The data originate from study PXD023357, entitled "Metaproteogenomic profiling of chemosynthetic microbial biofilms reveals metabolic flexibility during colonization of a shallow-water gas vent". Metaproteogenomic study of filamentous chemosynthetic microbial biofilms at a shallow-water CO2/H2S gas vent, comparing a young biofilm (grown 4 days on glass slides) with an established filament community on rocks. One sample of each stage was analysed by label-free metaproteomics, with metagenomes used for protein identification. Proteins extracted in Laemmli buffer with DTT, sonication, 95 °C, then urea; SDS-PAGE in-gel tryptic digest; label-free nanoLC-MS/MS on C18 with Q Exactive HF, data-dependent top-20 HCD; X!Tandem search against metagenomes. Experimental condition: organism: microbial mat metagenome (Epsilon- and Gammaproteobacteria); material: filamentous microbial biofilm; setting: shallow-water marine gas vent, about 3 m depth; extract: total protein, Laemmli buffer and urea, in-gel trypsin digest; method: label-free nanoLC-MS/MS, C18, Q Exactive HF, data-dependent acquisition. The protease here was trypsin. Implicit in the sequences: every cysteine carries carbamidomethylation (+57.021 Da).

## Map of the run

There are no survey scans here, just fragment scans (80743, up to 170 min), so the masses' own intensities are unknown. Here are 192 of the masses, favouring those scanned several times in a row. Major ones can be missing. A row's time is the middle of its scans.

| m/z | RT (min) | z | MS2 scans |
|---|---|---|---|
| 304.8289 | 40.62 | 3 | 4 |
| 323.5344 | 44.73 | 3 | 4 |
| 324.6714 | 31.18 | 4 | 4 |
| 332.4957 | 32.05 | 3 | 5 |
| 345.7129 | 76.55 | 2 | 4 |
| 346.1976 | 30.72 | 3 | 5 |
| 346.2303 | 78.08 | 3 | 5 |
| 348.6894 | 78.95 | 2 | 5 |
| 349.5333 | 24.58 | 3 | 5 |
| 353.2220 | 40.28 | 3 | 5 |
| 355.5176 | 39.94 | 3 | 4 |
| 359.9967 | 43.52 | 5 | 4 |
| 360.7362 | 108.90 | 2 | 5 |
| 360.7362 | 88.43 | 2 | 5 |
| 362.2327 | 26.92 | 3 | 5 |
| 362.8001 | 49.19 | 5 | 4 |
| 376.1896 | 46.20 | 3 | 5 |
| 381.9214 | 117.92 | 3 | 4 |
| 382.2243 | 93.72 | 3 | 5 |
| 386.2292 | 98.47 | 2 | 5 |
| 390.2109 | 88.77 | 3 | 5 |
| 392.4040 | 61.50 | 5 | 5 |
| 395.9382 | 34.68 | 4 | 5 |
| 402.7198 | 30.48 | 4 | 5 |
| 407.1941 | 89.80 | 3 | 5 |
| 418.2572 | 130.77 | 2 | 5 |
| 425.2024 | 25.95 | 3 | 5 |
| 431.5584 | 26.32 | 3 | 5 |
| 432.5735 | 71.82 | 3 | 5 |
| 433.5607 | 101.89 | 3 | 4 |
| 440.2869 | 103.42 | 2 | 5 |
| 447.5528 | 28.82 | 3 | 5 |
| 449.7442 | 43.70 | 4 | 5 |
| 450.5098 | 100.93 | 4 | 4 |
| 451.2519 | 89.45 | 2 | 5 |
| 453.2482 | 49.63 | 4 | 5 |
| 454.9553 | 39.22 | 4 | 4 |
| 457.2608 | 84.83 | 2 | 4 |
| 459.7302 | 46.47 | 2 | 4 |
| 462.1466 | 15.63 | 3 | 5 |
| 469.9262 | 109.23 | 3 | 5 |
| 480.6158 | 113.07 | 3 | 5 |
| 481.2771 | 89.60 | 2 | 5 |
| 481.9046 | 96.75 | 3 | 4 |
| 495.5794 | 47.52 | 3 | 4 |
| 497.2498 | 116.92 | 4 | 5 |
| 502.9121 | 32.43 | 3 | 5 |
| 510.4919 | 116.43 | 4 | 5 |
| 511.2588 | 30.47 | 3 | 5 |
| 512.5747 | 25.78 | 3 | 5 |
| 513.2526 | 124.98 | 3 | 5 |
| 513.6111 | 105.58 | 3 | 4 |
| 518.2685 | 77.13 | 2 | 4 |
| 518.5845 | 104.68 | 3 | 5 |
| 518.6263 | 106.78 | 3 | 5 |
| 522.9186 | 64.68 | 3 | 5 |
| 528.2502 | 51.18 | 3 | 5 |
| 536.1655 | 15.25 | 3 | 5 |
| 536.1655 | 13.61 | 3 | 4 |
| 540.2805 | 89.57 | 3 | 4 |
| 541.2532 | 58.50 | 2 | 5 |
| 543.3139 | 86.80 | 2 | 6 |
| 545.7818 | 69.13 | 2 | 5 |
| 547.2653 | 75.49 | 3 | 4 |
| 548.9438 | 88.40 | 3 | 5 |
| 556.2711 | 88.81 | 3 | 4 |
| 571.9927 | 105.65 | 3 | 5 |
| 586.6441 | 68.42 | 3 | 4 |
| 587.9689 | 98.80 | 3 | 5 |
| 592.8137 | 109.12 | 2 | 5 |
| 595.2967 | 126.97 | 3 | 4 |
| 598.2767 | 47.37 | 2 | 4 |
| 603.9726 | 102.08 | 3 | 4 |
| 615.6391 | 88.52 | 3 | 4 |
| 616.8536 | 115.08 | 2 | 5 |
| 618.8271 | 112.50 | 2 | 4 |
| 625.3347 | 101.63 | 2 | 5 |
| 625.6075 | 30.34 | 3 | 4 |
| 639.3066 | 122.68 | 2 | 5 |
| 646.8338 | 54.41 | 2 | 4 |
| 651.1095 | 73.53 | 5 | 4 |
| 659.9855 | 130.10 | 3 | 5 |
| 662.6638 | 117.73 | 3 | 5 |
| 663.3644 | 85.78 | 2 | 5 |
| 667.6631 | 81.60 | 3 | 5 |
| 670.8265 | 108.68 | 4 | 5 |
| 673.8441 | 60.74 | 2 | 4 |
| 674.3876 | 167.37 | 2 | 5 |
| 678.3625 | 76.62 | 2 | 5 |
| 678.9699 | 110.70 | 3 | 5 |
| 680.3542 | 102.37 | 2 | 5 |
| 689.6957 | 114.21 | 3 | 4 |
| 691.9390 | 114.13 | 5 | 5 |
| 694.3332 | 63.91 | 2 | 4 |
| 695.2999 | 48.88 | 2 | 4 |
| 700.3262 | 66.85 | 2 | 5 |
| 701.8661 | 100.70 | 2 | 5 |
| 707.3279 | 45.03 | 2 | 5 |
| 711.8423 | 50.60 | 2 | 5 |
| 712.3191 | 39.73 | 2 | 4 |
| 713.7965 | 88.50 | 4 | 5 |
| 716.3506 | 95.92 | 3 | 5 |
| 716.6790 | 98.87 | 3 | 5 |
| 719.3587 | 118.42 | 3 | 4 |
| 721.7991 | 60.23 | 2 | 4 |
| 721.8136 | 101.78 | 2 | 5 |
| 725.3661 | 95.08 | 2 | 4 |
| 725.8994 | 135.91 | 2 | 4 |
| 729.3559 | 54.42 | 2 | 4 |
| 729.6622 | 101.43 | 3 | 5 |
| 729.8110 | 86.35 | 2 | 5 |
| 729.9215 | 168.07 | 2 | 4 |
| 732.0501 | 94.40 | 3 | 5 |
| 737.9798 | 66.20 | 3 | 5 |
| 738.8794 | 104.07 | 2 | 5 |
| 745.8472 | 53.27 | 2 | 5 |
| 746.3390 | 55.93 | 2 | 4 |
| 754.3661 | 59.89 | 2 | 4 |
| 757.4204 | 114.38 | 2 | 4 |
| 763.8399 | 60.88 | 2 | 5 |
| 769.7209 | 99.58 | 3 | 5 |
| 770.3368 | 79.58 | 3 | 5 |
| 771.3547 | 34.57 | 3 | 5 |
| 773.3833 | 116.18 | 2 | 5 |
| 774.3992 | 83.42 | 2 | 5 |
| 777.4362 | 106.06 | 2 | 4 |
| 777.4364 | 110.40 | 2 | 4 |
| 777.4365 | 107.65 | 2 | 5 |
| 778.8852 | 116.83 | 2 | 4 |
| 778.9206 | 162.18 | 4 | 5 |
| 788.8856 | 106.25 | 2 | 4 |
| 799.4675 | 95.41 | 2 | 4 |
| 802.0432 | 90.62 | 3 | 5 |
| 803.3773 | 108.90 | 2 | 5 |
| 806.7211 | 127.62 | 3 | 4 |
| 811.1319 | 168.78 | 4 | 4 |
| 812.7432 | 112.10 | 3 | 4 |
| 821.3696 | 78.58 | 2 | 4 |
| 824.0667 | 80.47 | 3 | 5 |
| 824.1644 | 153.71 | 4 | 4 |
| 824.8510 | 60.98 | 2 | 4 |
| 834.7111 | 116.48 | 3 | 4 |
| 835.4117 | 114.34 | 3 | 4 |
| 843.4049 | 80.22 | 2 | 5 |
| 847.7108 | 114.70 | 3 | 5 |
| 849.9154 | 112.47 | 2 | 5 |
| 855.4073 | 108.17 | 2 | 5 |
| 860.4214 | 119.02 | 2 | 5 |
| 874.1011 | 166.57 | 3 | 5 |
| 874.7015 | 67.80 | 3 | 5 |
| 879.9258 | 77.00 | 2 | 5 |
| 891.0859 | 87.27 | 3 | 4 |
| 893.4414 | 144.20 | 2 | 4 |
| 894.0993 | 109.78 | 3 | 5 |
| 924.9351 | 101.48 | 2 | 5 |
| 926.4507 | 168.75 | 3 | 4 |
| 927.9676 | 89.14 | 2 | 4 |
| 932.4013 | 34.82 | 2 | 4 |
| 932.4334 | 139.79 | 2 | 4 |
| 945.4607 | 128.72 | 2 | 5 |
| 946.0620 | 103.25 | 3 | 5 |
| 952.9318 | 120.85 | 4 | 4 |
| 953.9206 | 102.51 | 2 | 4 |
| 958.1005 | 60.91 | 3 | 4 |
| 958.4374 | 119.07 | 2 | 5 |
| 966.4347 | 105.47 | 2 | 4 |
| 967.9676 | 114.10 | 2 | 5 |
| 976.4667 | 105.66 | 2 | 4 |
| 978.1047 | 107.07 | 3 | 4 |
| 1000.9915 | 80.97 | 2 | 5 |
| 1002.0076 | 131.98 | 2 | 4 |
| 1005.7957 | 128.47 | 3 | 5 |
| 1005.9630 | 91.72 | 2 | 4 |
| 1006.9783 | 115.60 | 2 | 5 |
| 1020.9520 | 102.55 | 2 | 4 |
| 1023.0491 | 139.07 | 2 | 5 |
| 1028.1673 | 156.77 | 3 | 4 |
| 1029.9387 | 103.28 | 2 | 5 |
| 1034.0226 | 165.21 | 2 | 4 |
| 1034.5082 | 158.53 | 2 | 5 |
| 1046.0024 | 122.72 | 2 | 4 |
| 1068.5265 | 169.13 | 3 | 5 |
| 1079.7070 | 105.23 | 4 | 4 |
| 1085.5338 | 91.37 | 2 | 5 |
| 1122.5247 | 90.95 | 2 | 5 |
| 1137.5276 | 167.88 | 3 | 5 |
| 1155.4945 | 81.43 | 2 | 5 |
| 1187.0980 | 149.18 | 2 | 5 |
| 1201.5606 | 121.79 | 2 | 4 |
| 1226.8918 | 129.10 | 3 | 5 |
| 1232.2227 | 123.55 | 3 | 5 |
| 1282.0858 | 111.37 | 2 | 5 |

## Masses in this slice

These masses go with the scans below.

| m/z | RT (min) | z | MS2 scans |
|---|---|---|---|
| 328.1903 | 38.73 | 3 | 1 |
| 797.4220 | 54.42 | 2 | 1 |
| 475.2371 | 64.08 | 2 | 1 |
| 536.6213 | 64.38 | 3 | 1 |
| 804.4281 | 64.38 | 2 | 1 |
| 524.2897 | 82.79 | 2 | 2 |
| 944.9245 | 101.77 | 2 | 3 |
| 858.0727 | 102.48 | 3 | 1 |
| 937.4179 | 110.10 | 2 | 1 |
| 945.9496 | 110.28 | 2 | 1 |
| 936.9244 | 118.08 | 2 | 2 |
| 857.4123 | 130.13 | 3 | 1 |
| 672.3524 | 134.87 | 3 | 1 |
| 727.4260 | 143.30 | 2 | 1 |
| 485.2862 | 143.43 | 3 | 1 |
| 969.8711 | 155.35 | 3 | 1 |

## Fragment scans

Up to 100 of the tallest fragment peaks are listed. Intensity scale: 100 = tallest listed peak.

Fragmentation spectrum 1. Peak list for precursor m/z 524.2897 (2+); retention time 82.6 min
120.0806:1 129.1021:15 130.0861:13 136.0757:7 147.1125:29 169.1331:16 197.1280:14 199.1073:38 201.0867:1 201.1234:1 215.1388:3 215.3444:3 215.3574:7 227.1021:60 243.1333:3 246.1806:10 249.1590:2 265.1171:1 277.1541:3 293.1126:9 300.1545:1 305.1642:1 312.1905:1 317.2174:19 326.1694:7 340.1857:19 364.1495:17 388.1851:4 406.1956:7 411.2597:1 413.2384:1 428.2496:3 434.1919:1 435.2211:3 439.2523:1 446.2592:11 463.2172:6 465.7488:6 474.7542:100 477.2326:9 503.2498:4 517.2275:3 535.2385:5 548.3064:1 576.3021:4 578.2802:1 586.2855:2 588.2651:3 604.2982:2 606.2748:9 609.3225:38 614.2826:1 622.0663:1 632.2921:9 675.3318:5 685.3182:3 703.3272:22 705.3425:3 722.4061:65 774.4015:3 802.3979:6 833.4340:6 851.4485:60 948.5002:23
What it could be:
  VPEIYEAVK - firm
Assigned peaks:
- y1-H2O, 129.1021
- y1-NH3, 130.0861
- imm Y, 136.0757
- y1, 147.1125
- a2, 169.1331
- b2, 197.1280
- internal-PE-CO, 199.1073
- internal-EA, 201.0867
- internal-EI-CO, 215.1388
- internal-PE, 227.1021
- internal-EI, 243.1333
- y2, 246.1806
- internal-IY-CO, 249.1590
- internal-YE-CO, 265.1171
- internal-IY, 277.1541
- internal-YE, 293.1126
- internal-EAV, 300.1545
- y5++, 305.1642
- y3, 317.2174
- b3, 326.1694
- internal-PEI, 340.1857
- internal-YEA, 364.1495
- internal-EIY-H2O, 388.1851
- internal-EIY, 406.1956
- a4, 411.2597
- y4-H2O, 428.2496
- b4, 439.2523
- y4, 446.2592
- internal-YEAV, 463.2172
- y8-H2O++, 465.7488
- y8++, 474.7542
- internal-IYEA, 477.2326
- internal-PEIY, 503.2498
- internal-EIYE, 535.2385
- y5, 609.3225
- internal-PEIYE, 632.2921
- internal-PEIYEA, 703.3272
- y6, 722.4061
- a7, 774.4015
- b7, 802.3979
- y7-H2O, 833.4340
- y7, 851.4485
- y8, 948.5002

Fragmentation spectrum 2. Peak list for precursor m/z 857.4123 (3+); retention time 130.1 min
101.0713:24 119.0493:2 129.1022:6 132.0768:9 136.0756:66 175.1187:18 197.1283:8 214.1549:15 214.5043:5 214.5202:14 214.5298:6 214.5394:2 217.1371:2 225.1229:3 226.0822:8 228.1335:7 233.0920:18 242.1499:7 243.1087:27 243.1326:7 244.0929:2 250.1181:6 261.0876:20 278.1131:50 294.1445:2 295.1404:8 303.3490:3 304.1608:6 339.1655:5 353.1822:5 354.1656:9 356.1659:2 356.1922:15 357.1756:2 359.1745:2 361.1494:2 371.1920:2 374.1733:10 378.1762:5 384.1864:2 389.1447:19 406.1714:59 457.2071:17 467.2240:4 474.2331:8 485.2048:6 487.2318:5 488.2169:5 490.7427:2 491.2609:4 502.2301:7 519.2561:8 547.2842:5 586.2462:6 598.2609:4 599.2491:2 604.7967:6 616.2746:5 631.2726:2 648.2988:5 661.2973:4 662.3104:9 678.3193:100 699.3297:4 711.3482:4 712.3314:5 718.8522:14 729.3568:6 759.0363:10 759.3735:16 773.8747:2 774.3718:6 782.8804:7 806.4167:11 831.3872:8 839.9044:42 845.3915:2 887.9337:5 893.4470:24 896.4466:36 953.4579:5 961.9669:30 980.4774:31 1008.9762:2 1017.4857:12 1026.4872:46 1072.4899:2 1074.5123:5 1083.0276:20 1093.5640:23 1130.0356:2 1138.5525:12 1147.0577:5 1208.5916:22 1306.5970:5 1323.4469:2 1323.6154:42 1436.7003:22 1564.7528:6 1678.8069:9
What it could be: none found

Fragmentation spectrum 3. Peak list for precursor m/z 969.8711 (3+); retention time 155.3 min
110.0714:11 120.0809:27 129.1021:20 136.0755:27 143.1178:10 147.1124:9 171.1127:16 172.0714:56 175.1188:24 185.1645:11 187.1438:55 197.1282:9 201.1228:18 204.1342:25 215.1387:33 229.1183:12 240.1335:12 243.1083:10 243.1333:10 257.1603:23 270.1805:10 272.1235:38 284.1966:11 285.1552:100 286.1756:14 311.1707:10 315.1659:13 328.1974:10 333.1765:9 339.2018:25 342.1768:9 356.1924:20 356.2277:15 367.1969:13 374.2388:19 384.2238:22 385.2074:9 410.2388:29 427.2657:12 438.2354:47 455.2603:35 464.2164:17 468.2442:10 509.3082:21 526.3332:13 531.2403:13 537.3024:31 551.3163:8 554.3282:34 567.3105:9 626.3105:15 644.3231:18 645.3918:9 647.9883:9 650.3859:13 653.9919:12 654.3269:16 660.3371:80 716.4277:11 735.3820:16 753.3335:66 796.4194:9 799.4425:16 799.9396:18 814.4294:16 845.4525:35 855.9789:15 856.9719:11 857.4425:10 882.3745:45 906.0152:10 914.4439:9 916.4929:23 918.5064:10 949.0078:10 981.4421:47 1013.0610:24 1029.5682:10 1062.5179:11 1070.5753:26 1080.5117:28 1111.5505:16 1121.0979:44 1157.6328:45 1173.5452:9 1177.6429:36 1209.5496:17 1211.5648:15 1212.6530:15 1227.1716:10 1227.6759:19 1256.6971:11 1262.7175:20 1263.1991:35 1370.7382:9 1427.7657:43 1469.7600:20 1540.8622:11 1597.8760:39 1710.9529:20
What it could be:
  GNLVAVITDGTAVLGLGNVGGLAGKPVMEGK - firm
Assigned peaks:
- y1-H2O, 129.1021
- y1, 147.1124
- b2, 172.0714
- y2, 204.1342
- a3, 257.1603
- internal-VAV, 270.1805
- internal-LVA, 284.1966
- b3, 285.1552
- y3-H2O, 315.1659
- y3, 333.1765
- internal-GLGN, 342.1768
- a4, 356.2277
- b4-NH3, 367.1969
- b4, 384.2238
- a5, 427.2657
- b5-NH3, 438.2354
- b5, 455.2603
- y4, 464.2164
- a6, 526.3332
- b6-NH3, 537.3024
- b6, 554.3282
- b7-NH3, 650.3859
- y6, 660.3371
- y8, 845.4525
- y9, 916.4929
- y22++, 1013.0610
- y10, 1029.5682
- y23++, 1070.5753
- y24++, 1121.0979
- y25++, 1177.6429
- y26++, 1227.1716
- y26++ M+1, 1227.6759

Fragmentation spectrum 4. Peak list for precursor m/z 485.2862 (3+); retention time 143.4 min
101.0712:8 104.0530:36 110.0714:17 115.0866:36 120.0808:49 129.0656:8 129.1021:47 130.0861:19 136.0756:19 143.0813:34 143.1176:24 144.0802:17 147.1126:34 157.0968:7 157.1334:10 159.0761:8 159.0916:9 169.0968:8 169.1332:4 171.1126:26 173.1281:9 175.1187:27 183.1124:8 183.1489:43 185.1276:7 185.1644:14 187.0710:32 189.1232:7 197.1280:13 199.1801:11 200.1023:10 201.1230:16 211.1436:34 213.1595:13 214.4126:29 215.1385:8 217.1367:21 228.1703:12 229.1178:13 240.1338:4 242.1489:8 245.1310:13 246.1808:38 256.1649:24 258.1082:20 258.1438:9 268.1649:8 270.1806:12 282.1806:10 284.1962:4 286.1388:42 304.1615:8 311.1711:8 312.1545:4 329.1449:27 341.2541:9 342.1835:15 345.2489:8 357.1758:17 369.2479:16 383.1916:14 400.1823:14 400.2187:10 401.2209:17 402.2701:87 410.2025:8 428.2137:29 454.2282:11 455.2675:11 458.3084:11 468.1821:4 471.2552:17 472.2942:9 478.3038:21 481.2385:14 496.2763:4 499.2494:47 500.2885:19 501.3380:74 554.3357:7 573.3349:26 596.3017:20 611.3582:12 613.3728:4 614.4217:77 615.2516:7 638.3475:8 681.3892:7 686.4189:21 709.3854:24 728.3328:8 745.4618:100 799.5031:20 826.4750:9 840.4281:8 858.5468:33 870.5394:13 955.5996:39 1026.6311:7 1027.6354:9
What it could be:
  AAGEVAPLMLVGVVK - firm
Assigned peaks:
- internal-AG-CO, 101.0712
- imm M, 104.0530
- a2, 115.0866
- internal-AG, 129.0656
- y1-H2O, 129.1021
- y1-NH3, 130.0861
- b2, 143.0813
- internal-VA-CO, 143.1176
- y1, 147.1126
- internal-VG, 157.0968
- internal-GE-CO, 159.0761
- internal-AP, 169.0968
- internal-VA, 171.1126
- y3++, 173.1281
- internal-PL-CO, 183.1489
- internal-LV-CO, 185.1644
- internal-GE, 187.0710
- b3, 200.1023
- internal-EV-CO, 201.1230
- internal-PL, 211.1436
- internal-LV, 213.1595
- internal-LM-CO, 217.1367
- y2-H2O, 228.1703
- internal-EV, 229.1178
- internal-LM, 245.1310
- y2, 246.1808
- internal-VGV, 256.1649
- internal-AGE, 258.1082
- internal-VAP, 268.1649
- internal-LVG, 270.1806
- internal-APL, 282.1806
- internal-GEV, 286.1388
- b4, 329.1449
- internal-PLM, 342.1835
- y3, 345.2489
- internal-AGEV, 357.1758
- internal-LVGV, 369.2479
- a5, 400.2187
- internal-MLVG, 401.2209
- y4, 402.2701
- b5-H2O, 410.2025
- b5, 428.2137
- internal-PLML, 455.2675
- a6, 471.2552
- y9++, 478.3038
- b6-H2O, 481.2385
- b6, 499.2494
- y5, 501.3380
- internal-PLMLV, 554.3357
- b7, 596.3017
- internal-PLMLVG, 611.3582
- y6, 614.4217
- a8, 681.3892
- b8, 709.3854
- y7, 745.4618
- b9, 840.4281
- y8, 858.5468
- y9, 955.5996
- y10, 1026.6311
- y10 M+1, 1027.6354

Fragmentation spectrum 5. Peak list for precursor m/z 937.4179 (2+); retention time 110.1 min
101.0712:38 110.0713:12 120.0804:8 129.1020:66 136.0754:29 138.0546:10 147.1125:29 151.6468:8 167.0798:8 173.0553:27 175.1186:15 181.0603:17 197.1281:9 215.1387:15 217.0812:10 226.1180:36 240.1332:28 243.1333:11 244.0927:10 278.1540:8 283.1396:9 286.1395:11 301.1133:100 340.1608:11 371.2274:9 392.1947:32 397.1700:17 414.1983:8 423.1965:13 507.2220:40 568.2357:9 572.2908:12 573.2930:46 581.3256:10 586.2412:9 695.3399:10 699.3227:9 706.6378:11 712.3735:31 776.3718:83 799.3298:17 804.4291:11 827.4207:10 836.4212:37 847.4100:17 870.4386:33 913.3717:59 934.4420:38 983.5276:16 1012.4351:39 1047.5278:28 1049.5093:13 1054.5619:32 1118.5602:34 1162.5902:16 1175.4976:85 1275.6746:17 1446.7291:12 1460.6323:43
What it could be:
  GDQIGDIYVNYEN(+0.98)NMK - good
Assigned peaks:
- imm Q, 101.0712
- y1-H2O, 129.1020
- imm Y, 136.0754
- y1, 147.1125
- b2, 173.0553
- y2, 278.1540
- internal-IGD, 286.1395
- b3, 301.1133
- y3, 392.1947
- b4-NH3, 397.1700
- b4, 414.1983
- y4, 507.2220
- b6-H2O, 568.2357
- b6, 586.2412
- b7, 699.3227
- y6, 799.3298
- y7, 913.3717
- y8, 1012.4351
- y9, 1175.4976
- y12, 1460.6323

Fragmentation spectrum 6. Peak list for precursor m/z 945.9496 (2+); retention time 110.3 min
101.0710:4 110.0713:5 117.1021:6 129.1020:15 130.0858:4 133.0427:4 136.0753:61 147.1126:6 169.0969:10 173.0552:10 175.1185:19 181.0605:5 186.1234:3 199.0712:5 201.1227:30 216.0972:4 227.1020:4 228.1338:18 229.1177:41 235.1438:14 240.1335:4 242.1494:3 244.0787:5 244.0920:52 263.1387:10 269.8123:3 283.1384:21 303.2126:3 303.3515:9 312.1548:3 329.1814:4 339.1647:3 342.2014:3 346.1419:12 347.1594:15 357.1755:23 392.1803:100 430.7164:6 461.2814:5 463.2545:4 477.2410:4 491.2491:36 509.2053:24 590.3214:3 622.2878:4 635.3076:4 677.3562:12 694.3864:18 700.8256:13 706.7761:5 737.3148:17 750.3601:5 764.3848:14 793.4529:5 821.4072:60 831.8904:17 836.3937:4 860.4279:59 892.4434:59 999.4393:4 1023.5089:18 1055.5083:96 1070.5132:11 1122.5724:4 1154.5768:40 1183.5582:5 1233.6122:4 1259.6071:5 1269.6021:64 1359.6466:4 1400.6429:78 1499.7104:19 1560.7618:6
What it could be:
  DIYVMDVYAGSSEASKR - firm
Assigned peaks:
- imm Y, 136.0753
- y1, 175.1185
- a2, 201.1227
- internal-AGS, 216.0972
- b2, 229.1177
- internal-YV-CO, 235.1438
- internal-YV, 263.1387
- y2, 303.2126
- internal-VMD, 346.1419
- b3, 392.1803
- y4, 461.2814
- a4, 463.2545
- b4, 491.2491
- internal-YVMD, 509.2053
- y5, 590.3214
- b5, 622.2878
- y12++, 635.3076
- y6, 677.3562
- y13++, 700.8256
- b6, 737.3148
- y14++, 750.3601
- y7, 764.3848
- y8, 821.4072
- y15++, 831.8904
- y9, 892.4434
- b8, 999.4393
- y10, 1055.5083
- y11, 1154.5768
- y12, 1269.6021
- y13, 1400.6429
- y14, 1499.7104

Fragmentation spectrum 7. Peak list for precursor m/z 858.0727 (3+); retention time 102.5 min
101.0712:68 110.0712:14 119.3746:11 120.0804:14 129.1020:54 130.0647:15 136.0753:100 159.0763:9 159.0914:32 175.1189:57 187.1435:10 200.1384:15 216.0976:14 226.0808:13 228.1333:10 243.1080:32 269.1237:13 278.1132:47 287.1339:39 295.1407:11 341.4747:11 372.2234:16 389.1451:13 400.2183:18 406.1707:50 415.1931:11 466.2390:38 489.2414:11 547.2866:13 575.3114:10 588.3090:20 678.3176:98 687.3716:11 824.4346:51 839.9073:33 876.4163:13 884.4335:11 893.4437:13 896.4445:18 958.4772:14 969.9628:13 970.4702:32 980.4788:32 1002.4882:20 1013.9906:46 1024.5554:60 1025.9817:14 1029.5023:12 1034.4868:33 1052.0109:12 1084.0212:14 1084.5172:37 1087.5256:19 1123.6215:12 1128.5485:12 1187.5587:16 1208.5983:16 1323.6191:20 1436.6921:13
What it could be:
  YNQVEM(+15.99)LNQIDDLSSKPNYER - firm
Assigned peaks:
- imm Q, 101.0712
- imm Y, 136.0753
- y1, 175.1189
- internal-QV-CO, 200.1384
- internal-QV, 228.1333
- internal-NQ, 243.1080
- b2, 278.1132
- y2-NH3, 287.1339
- b3-NH3, 389.1451
- internal-SSKP, 400.2183
- b3, 406.1707
- y9++, 547.2866
- y5, 678.3176
- y14++, 839.9073
- y7-NH3, 876.4163
- y7, 893.4437
- y15++, 896.4445
- y16++, 969.9628
- y8, 980.4788
- y17-CH4SO++, 1002.4882
- y17-NH3++, 1025.9817
- y17++, 1034.4868
- y18++, 1084.0212
- y10, 1208.5983
- y11, 1323.6191
- y12, 1436.6921

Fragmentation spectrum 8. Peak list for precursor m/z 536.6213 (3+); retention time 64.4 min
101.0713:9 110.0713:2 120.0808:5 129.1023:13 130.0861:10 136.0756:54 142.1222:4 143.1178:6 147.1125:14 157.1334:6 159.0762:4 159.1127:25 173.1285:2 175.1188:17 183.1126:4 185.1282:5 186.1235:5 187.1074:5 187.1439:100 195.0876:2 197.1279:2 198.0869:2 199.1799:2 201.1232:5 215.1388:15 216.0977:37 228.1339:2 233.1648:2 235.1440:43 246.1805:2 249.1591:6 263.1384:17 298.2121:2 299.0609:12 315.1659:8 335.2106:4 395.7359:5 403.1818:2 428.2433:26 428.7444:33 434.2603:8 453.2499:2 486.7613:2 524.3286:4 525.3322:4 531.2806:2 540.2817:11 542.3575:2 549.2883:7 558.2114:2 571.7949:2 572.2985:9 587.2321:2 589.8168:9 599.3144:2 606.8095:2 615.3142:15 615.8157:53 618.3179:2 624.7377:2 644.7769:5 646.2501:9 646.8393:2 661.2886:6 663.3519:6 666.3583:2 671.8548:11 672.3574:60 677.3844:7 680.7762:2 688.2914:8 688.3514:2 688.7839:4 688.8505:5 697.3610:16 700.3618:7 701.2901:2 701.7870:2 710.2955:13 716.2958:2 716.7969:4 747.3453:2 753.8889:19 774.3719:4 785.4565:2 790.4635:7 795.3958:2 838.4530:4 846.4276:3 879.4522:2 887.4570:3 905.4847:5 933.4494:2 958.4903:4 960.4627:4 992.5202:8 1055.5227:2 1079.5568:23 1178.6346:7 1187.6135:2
What it could be: unassigned

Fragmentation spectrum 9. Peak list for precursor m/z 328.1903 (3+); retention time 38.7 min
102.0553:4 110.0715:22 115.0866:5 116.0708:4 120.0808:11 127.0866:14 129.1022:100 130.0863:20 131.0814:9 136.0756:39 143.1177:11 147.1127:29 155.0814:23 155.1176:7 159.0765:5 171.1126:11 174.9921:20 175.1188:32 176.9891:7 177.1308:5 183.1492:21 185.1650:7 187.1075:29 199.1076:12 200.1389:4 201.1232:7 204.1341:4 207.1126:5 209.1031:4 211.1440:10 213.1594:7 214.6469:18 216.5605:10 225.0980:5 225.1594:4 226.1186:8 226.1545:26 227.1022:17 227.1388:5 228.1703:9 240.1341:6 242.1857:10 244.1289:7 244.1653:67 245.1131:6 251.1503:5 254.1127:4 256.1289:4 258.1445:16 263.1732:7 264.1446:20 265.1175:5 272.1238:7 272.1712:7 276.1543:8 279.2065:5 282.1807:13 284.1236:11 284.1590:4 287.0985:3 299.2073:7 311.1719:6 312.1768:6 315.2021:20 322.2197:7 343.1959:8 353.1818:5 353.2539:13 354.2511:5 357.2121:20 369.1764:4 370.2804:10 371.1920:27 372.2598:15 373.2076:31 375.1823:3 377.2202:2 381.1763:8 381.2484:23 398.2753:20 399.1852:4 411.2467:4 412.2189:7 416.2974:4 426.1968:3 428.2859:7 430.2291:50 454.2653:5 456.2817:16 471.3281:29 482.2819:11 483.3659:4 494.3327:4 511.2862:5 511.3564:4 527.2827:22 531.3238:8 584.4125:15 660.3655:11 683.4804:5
What it could be:
  LKDVPGPEK - firm
Assigned peaks:
- imm E, 102.0553
- y1-H2O, 129.1022
- y1-NH3, 130.0863
- y1, 147.1127
- y3++, 187.1075
- b2-NH3, 225.1594
- b2, 242.1857
- y2-H2O, 258.1445
- y5++, 264.1446
- y2, 276.1543
- internal-GPE, 284.1236
- internal-KDV, 343.1959
- b3, 357.2121
- internal-DVPG, 369.1764
- y7++, 371.1920
- y3, 373.2076
- internal-PGPE, 381.1763
- y4-H2O, 412.2189
- a4, 428.2859
- y4, 430.2291
- b4, 456.2817
- y5, 527.2827

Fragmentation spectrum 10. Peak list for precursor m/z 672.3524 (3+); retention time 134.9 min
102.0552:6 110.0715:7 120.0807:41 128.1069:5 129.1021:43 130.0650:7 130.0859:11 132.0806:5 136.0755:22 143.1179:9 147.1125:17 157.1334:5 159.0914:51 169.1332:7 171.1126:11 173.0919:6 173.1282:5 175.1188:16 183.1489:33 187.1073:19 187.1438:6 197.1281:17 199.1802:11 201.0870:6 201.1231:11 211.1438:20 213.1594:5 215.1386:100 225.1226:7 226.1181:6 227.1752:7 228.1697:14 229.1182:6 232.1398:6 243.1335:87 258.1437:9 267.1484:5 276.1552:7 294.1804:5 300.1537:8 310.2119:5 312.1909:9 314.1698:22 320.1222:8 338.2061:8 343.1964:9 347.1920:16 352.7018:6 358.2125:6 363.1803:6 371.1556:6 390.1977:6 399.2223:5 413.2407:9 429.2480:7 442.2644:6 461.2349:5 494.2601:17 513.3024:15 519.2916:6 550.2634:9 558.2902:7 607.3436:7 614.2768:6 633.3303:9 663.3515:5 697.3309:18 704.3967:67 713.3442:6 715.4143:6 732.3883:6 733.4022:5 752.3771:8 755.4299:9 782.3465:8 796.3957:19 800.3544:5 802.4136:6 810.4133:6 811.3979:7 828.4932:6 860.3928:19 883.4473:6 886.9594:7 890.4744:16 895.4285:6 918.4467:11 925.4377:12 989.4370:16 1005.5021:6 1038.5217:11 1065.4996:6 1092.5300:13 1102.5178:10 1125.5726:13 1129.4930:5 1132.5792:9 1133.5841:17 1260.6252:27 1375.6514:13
What it could be:
  LEAVVKDPASDWPLFAEK - firm
Assigned peaks:
- imm E, 102.0552
- imm F, 120.0807
- y1-H2O, 129.1021
- y1-NH3, 130.0859
- internal-AV-CO, 143.1179
- y1, 147.1125
- imm W, 159.0914
- internal-AV, 171.1126
- internal-EA-CO, 173.0919
- internal-PL-CO, 183.1489
- internal-EA, 201.0870
- internal-PL, 211.1438
- a2, 215.1386
- b2-H2O, 225.1226
- internal-VK, 228.1697
- b2, 243.1335
- y2-H2O, 258.1437
- y2, 276.1552
- internal-EAV, 300.1537
- b6-NH3++, 312.1909
- b3, 314.1698
- internal-VKD, 343.1964
- y3, 347.1920
- y6++, 352.7018
- internal-PLF, 358.2125
- internal-DPAS, 371.1556
- internal-EAVV, 399.2223
- b4, 413.2407
- internal-PLFA, 429.2480
- internal-VVKD, 442.2644
- internal-LFAE, 461.2349
- y4, 494.2601
- internal-PLFAE, 558.2902
- y5, 607.3436
- y6, 704.3967
- y13++, 752.3771
- b7, 755.4299
- y16++, 886.9594
- y7, 890.4744
- y8, 1005.5021
- y9, 1092.5300
- b11, 1125.5726
- y11, 1260.6252
- y12, 1375.6514

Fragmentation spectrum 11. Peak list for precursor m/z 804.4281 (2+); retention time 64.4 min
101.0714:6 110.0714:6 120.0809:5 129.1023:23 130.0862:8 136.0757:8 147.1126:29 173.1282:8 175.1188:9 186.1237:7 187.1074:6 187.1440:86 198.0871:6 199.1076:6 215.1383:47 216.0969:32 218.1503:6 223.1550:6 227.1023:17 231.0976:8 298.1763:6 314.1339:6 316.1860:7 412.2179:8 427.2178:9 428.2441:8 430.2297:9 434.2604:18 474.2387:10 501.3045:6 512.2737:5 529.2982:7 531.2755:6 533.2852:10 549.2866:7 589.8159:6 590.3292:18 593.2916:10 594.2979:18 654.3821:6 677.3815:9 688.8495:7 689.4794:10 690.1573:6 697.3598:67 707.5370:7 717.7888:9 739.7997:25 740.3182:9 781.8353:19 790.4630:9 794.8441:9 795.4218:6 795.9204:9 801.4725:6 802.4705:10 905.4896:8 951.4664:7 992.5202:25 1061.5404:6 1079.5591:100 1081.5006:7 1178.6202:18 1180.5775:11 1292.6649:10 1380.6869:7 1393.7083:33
What it could be: unidentified

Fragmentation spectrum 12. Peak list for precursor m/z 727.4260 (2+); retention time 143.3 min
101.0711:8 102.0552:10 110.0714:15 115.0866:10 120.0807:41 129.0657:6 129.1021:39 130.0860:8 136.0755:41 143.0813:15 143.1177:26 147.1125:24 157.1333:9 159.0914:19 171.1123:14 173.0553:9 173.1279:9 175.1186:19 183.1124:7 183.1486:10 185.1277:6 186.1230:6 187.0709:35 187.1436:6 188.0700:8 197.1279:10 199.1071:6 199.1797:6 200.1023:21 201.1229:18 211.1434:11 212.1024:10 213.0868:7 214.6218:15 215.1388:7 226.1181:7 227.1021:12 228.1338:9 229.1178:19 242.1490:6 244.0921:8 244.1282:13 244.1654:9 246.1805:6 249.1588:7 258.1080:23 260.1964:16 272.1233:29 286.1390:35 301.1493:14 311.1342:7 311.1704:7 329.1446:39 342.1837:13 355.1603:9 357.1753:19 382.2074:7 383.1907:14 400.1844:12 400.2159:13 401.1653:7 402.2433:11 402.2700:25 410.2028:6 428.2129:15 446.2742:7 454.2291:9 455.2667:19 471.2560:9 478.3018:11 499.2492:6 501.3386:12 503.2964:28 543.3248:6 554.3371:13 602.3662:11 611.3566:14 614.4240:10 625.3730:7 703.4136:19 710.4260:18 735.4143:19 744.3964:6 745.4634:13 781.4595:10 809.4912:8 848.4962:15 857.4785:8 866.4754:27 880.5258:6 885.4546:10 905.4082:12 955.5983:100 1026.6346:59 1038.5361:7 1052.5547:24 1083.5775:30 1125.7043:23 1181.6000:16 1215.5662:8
Same neutral mass as scan 4, at another charge and at about the same time. The peaks in common include scan 4's y2, y4, y5, y6, y7, y9, y9++ and y10.
What it could be:
  AAGEVAPLMLVGVVK - firm
Assigned peaks:
- imm E, 102.0552
- a2, 115.0866
- y1-H2O, 129.1021
- y1-NH3, 130.0860
- b2, 143.0813
- y1, 147.1125
- b3, 200.1023
- y2, 246.1805
- internal-AGE, 258.1080
- internal-GEV, 286.1390
- a4, 301.1493
- b4-H2O, 311.1342
- b4, 329.1446
- internal-PLM, 342.1837
- internal-AGEV, 357.1753
- a5, 400.2159
- y4, 402.2700
- b5-H2O, 410.2028
- b5, 428.2129
- internal-PLML, 455.2667
- a6, 471.2560
- y9++, 478.3018
- b6, 499.2492
- y5, 501.3386
- internal-PLMLV, 554.3371
- internal-PLMLVG, 611.3566
- y6, 614.4240
- y7, 745.4634
- y9, 955.5983
- y10, 1026.6346
- y11, 1125.7043

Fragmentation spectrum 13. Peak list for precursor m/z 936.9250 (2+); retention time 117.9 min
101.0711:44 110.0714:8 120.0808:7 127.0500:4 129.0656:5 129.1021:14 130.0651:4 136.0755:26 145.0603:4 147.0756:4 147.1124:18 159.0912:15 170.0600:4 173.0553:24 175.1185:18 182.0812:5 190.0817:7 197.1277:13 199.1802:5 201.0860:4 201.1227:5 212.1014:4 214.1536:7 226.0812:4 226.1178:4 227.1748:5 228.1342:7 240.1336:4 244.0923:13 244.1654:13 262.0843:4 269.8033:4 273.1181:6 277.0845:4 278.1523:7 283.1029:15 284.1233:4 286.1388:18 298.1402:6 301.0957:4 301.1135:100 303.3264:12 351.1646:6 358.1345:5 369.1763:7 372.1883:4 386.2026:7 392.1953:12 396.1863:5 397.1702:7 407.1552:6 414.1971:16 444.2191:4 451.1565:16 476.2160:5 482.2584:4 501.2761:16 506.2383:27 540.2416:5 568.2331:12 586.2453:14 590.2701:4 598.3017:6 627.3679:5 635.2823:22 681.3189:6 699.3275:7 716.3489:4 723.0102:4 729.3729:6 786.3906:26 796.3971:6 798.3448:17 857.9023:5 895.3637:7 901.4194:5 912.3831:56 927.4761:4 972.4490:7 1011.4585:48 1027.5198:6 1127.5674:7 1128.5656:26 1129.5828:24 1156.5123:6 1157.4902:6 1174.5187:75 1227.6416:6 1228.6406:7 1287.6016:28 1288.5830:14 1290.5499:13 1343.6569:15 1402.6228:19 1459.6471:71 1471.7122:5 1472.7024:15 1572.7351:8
Relative to scan 5, the neutral mass is about 0.99 Da lighter. Shared peaks include that scan's b2, b3, b4, b6, b7, y1, y2 and y3. Shifted by that mass: that scan's y4 to 506.2383, y6 to 798.3448, y7 to 912.3831, y8 to 1011.4585, y9 to 1174.5187.
What it could be:
  GDQIGDIYVNYENNMK - firm
Assigned peaks:
- imm Q, 101.0711
- y1-H2O, 129.1021
- imm Y, 136.0755
- a2, 145.0603
- y1, 147.1124
- b2, 173.0553
- internal-DQ, 244.0923
- a3, 273.1181
- y2, 278.1523
- b3-H2O, 283.1029
- internal-IGD, 286.1388
- b3, 301.1135
- internal-ENN, 358.1345
- a4, 386.2026
- y3, 392.1953
- b4-H2O, 396.1863
- b4-NH3, 397.1702
- internal-NYE, 407.1552
- b4, 414.1971
- y4, 506.2383
- internal-YVNY, 540.2416
- b6-H2O, 568.2331
- b6, 586.2453
- y5, 635.2823
- b7-H2O, 681.3189
- b7, 699.3275
- y6, 798.3448
- y7-NH3, 895.3637
- y7, 912.3831
- y8, 1011.4585
- y9-H2O, 1156.5123
- y9-NH3, 1157.4902
- y9, 1174.5187
- y10, 1287.6016
- y11, 1402.6228
- y12, 1459.6471
- y13, 1572.7351

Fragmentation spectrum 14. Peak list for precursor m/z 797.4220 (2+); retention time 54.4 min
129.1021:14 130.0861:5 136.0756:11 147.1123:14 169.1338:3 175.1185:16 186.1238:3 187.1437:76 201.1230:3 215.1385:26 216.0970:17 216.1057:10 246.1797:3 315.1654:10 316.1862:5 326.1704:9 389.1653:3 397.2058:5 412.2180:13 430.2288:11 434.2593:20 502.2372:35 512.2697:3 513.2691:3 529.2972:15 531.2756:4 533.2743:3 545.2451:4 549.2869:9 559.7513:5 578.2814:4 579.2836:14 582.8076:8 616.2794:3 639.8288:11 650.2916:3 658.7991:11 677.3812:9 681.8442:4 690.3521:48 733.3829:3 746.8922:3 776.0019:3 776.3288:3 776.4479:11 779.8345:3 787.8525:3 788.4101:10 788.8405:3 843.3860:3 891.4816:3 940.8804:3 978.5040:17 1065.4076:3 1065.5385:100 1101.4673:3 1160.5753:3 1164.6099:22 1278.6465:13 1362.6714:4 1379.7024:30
What it could be: unknown

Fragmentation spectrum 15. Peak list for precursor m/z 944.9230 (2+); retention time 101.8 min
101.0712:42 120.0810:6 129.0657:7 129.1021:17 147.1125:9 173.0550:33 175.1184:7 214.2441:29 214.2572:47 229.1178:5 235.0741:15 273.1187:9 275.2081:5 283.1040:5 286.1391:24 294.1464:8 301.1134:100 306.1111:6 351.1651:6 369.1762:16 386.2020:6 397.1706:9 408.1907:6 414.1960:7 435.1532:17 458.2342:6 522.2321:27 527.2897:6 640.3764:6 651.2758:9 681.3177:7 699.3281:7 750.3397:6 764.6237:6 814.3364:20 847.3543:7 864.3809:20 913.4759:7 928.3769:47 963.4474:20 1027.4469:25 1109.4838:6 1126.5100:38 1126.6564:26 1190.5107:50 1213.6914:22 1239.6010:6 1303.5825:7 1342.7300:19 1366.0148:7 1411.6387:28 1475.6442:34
Against scan 13, this peptide measures about 16.00 Da heavier. Shared peaks include scan 13's b2, b3, b4, b7 and y1. Moved by the same mass: that scan's y2 to 294.1464, y3 to 408.1907, y4 to 522.2321, y5 to 651.2758, y6 to 814.3364.
What it could be:
  GDQIGDIYVNYENNM(+15.99)K - firm
Assigned peaks:
- imm Q, 101.0712
- y1-H2O, 129.1021
- y1, 147.1125
- b2, 173.0550
- internal-DI, 229.1178
- a3, 273.1187
- b3-H2O, 283.1040
- internal-IGD, 286.1391
- y2, 294.1464
- b3, 301.1134
- a4, 386.2020
- b4-NH3, 397.1706
- y3, 408.1907
- b4, 414.1960
- y4-CH4SO, 458.2342
- y4, 522.2321
- y5, 651.2758
- b7-H2O, 681.3177
- b7, 699.3281
- y6-CH4SO, 750.3397
- y6, 814.3364
- y7-CH4SO, 864.3809
- y7, 928.3769
- y8-CH4SO, 963.4474
- y8, 1027.4469
- y9-CH4SO, 1126.5100
- y9, 1190.5107
- y10-CH4SO, 1239.6010
- y10, 1303.5825
- y12-CH4SO, 1411.6387
- y12, 1475.6442

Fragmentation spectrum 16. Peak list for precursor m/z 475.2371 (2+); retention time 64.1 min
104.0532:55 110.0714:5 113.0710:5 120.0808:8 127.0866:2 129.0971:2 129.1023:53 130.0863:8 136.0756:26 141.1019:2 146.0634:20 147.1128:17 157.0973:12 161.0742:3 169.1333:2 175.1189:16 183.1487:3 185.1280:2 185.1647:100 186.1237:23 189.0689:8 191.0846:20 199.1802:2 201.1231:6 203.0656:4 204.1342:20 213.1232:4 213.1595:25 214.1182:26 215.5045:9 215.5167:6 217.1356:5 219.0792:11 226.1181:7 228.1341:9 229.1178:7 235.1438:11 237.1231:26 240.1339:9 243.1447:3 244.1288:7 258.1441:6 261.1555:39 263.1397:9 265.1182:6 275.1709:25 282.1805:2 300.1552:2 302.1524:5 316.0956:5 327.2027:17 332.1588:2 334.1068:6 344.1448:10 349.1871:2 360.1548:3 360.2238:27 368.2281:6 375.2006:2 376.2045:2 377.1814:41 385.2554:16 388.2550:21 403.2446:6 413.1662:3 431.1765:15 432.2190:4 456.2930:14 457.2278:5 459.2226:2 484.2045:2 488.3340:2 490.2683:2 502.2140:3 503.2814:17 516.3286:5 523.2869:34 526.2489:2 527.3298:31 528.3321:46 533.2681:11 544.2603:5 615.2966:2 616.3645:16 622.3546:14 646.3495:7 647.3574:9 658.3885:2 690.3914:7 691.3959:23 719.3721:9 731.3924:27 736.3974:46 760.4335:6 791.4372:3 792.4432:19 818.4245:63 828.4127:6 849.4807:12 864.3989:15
What it could be:
  MSDLN(+0.98)LAGK - firm
Assigned peaks:
- imm M, 104.0532
- y1-H2O, 129.1023
- y1-NH3, 130.0863
- y1, 147.1128
- y2-H2O, 186.1237
- a2, 191.0846
- y2, 204.1342
- b2, 219.0792
- y3-NH3, 258.1441
- y3, 275.1709
- internal-N(+0.98)LA, 300.1552
- b3-H2O, 316.0956
- b3, 334.1068
- internal-DLN(+0.98), 344.1448
- y4, 388.2550
- internal-SDLN(+0.98), 431.1765
- internal-DLN(+0.98)L, 457.2278
- y5, 503.2814
- y6, 616.3645
- y7, 731.3924
- y8, 818.4245

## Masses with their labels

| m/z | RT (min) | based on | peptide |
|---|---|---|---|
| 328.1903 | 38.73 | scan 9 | LKDVPGPEK |
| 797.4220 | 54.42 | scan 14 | unknown |
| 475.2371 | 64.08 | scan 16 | MSDLN(+0.98)LAGK |
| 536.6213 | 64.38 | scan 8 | unknown |
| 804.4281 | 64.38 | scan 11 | unknown |
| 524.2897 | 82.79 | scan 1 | VPEIYEAVK |
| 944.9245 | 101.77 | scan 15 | GDQIGDIYVNYENNM(+15.99)K |
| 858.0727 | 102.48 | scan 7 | YNQVEM(+15.99)LNQIDDLSSKPNYER |
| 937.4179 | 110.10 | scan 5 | GDQIGDIYVNYEN(+0.98)NMK |
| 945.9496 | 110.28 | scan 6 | DIYVMDVYAGSSEASKR |
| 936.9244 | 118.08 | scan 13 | GDQIGDIYVNYENNMK |
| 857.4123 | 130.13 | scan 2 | unknown |
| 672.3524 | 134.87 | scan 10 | LEAVVKDPASDWPLFAEK |
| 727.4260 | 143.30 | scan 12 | AAGEVAPLMLVGVVK |
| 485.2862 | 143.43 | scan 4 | AAGEVAPLMLVGVVK |
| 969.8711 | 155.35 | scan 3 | GNLVAVITDGTAVLGLGNVGGLAGKPVMEGK |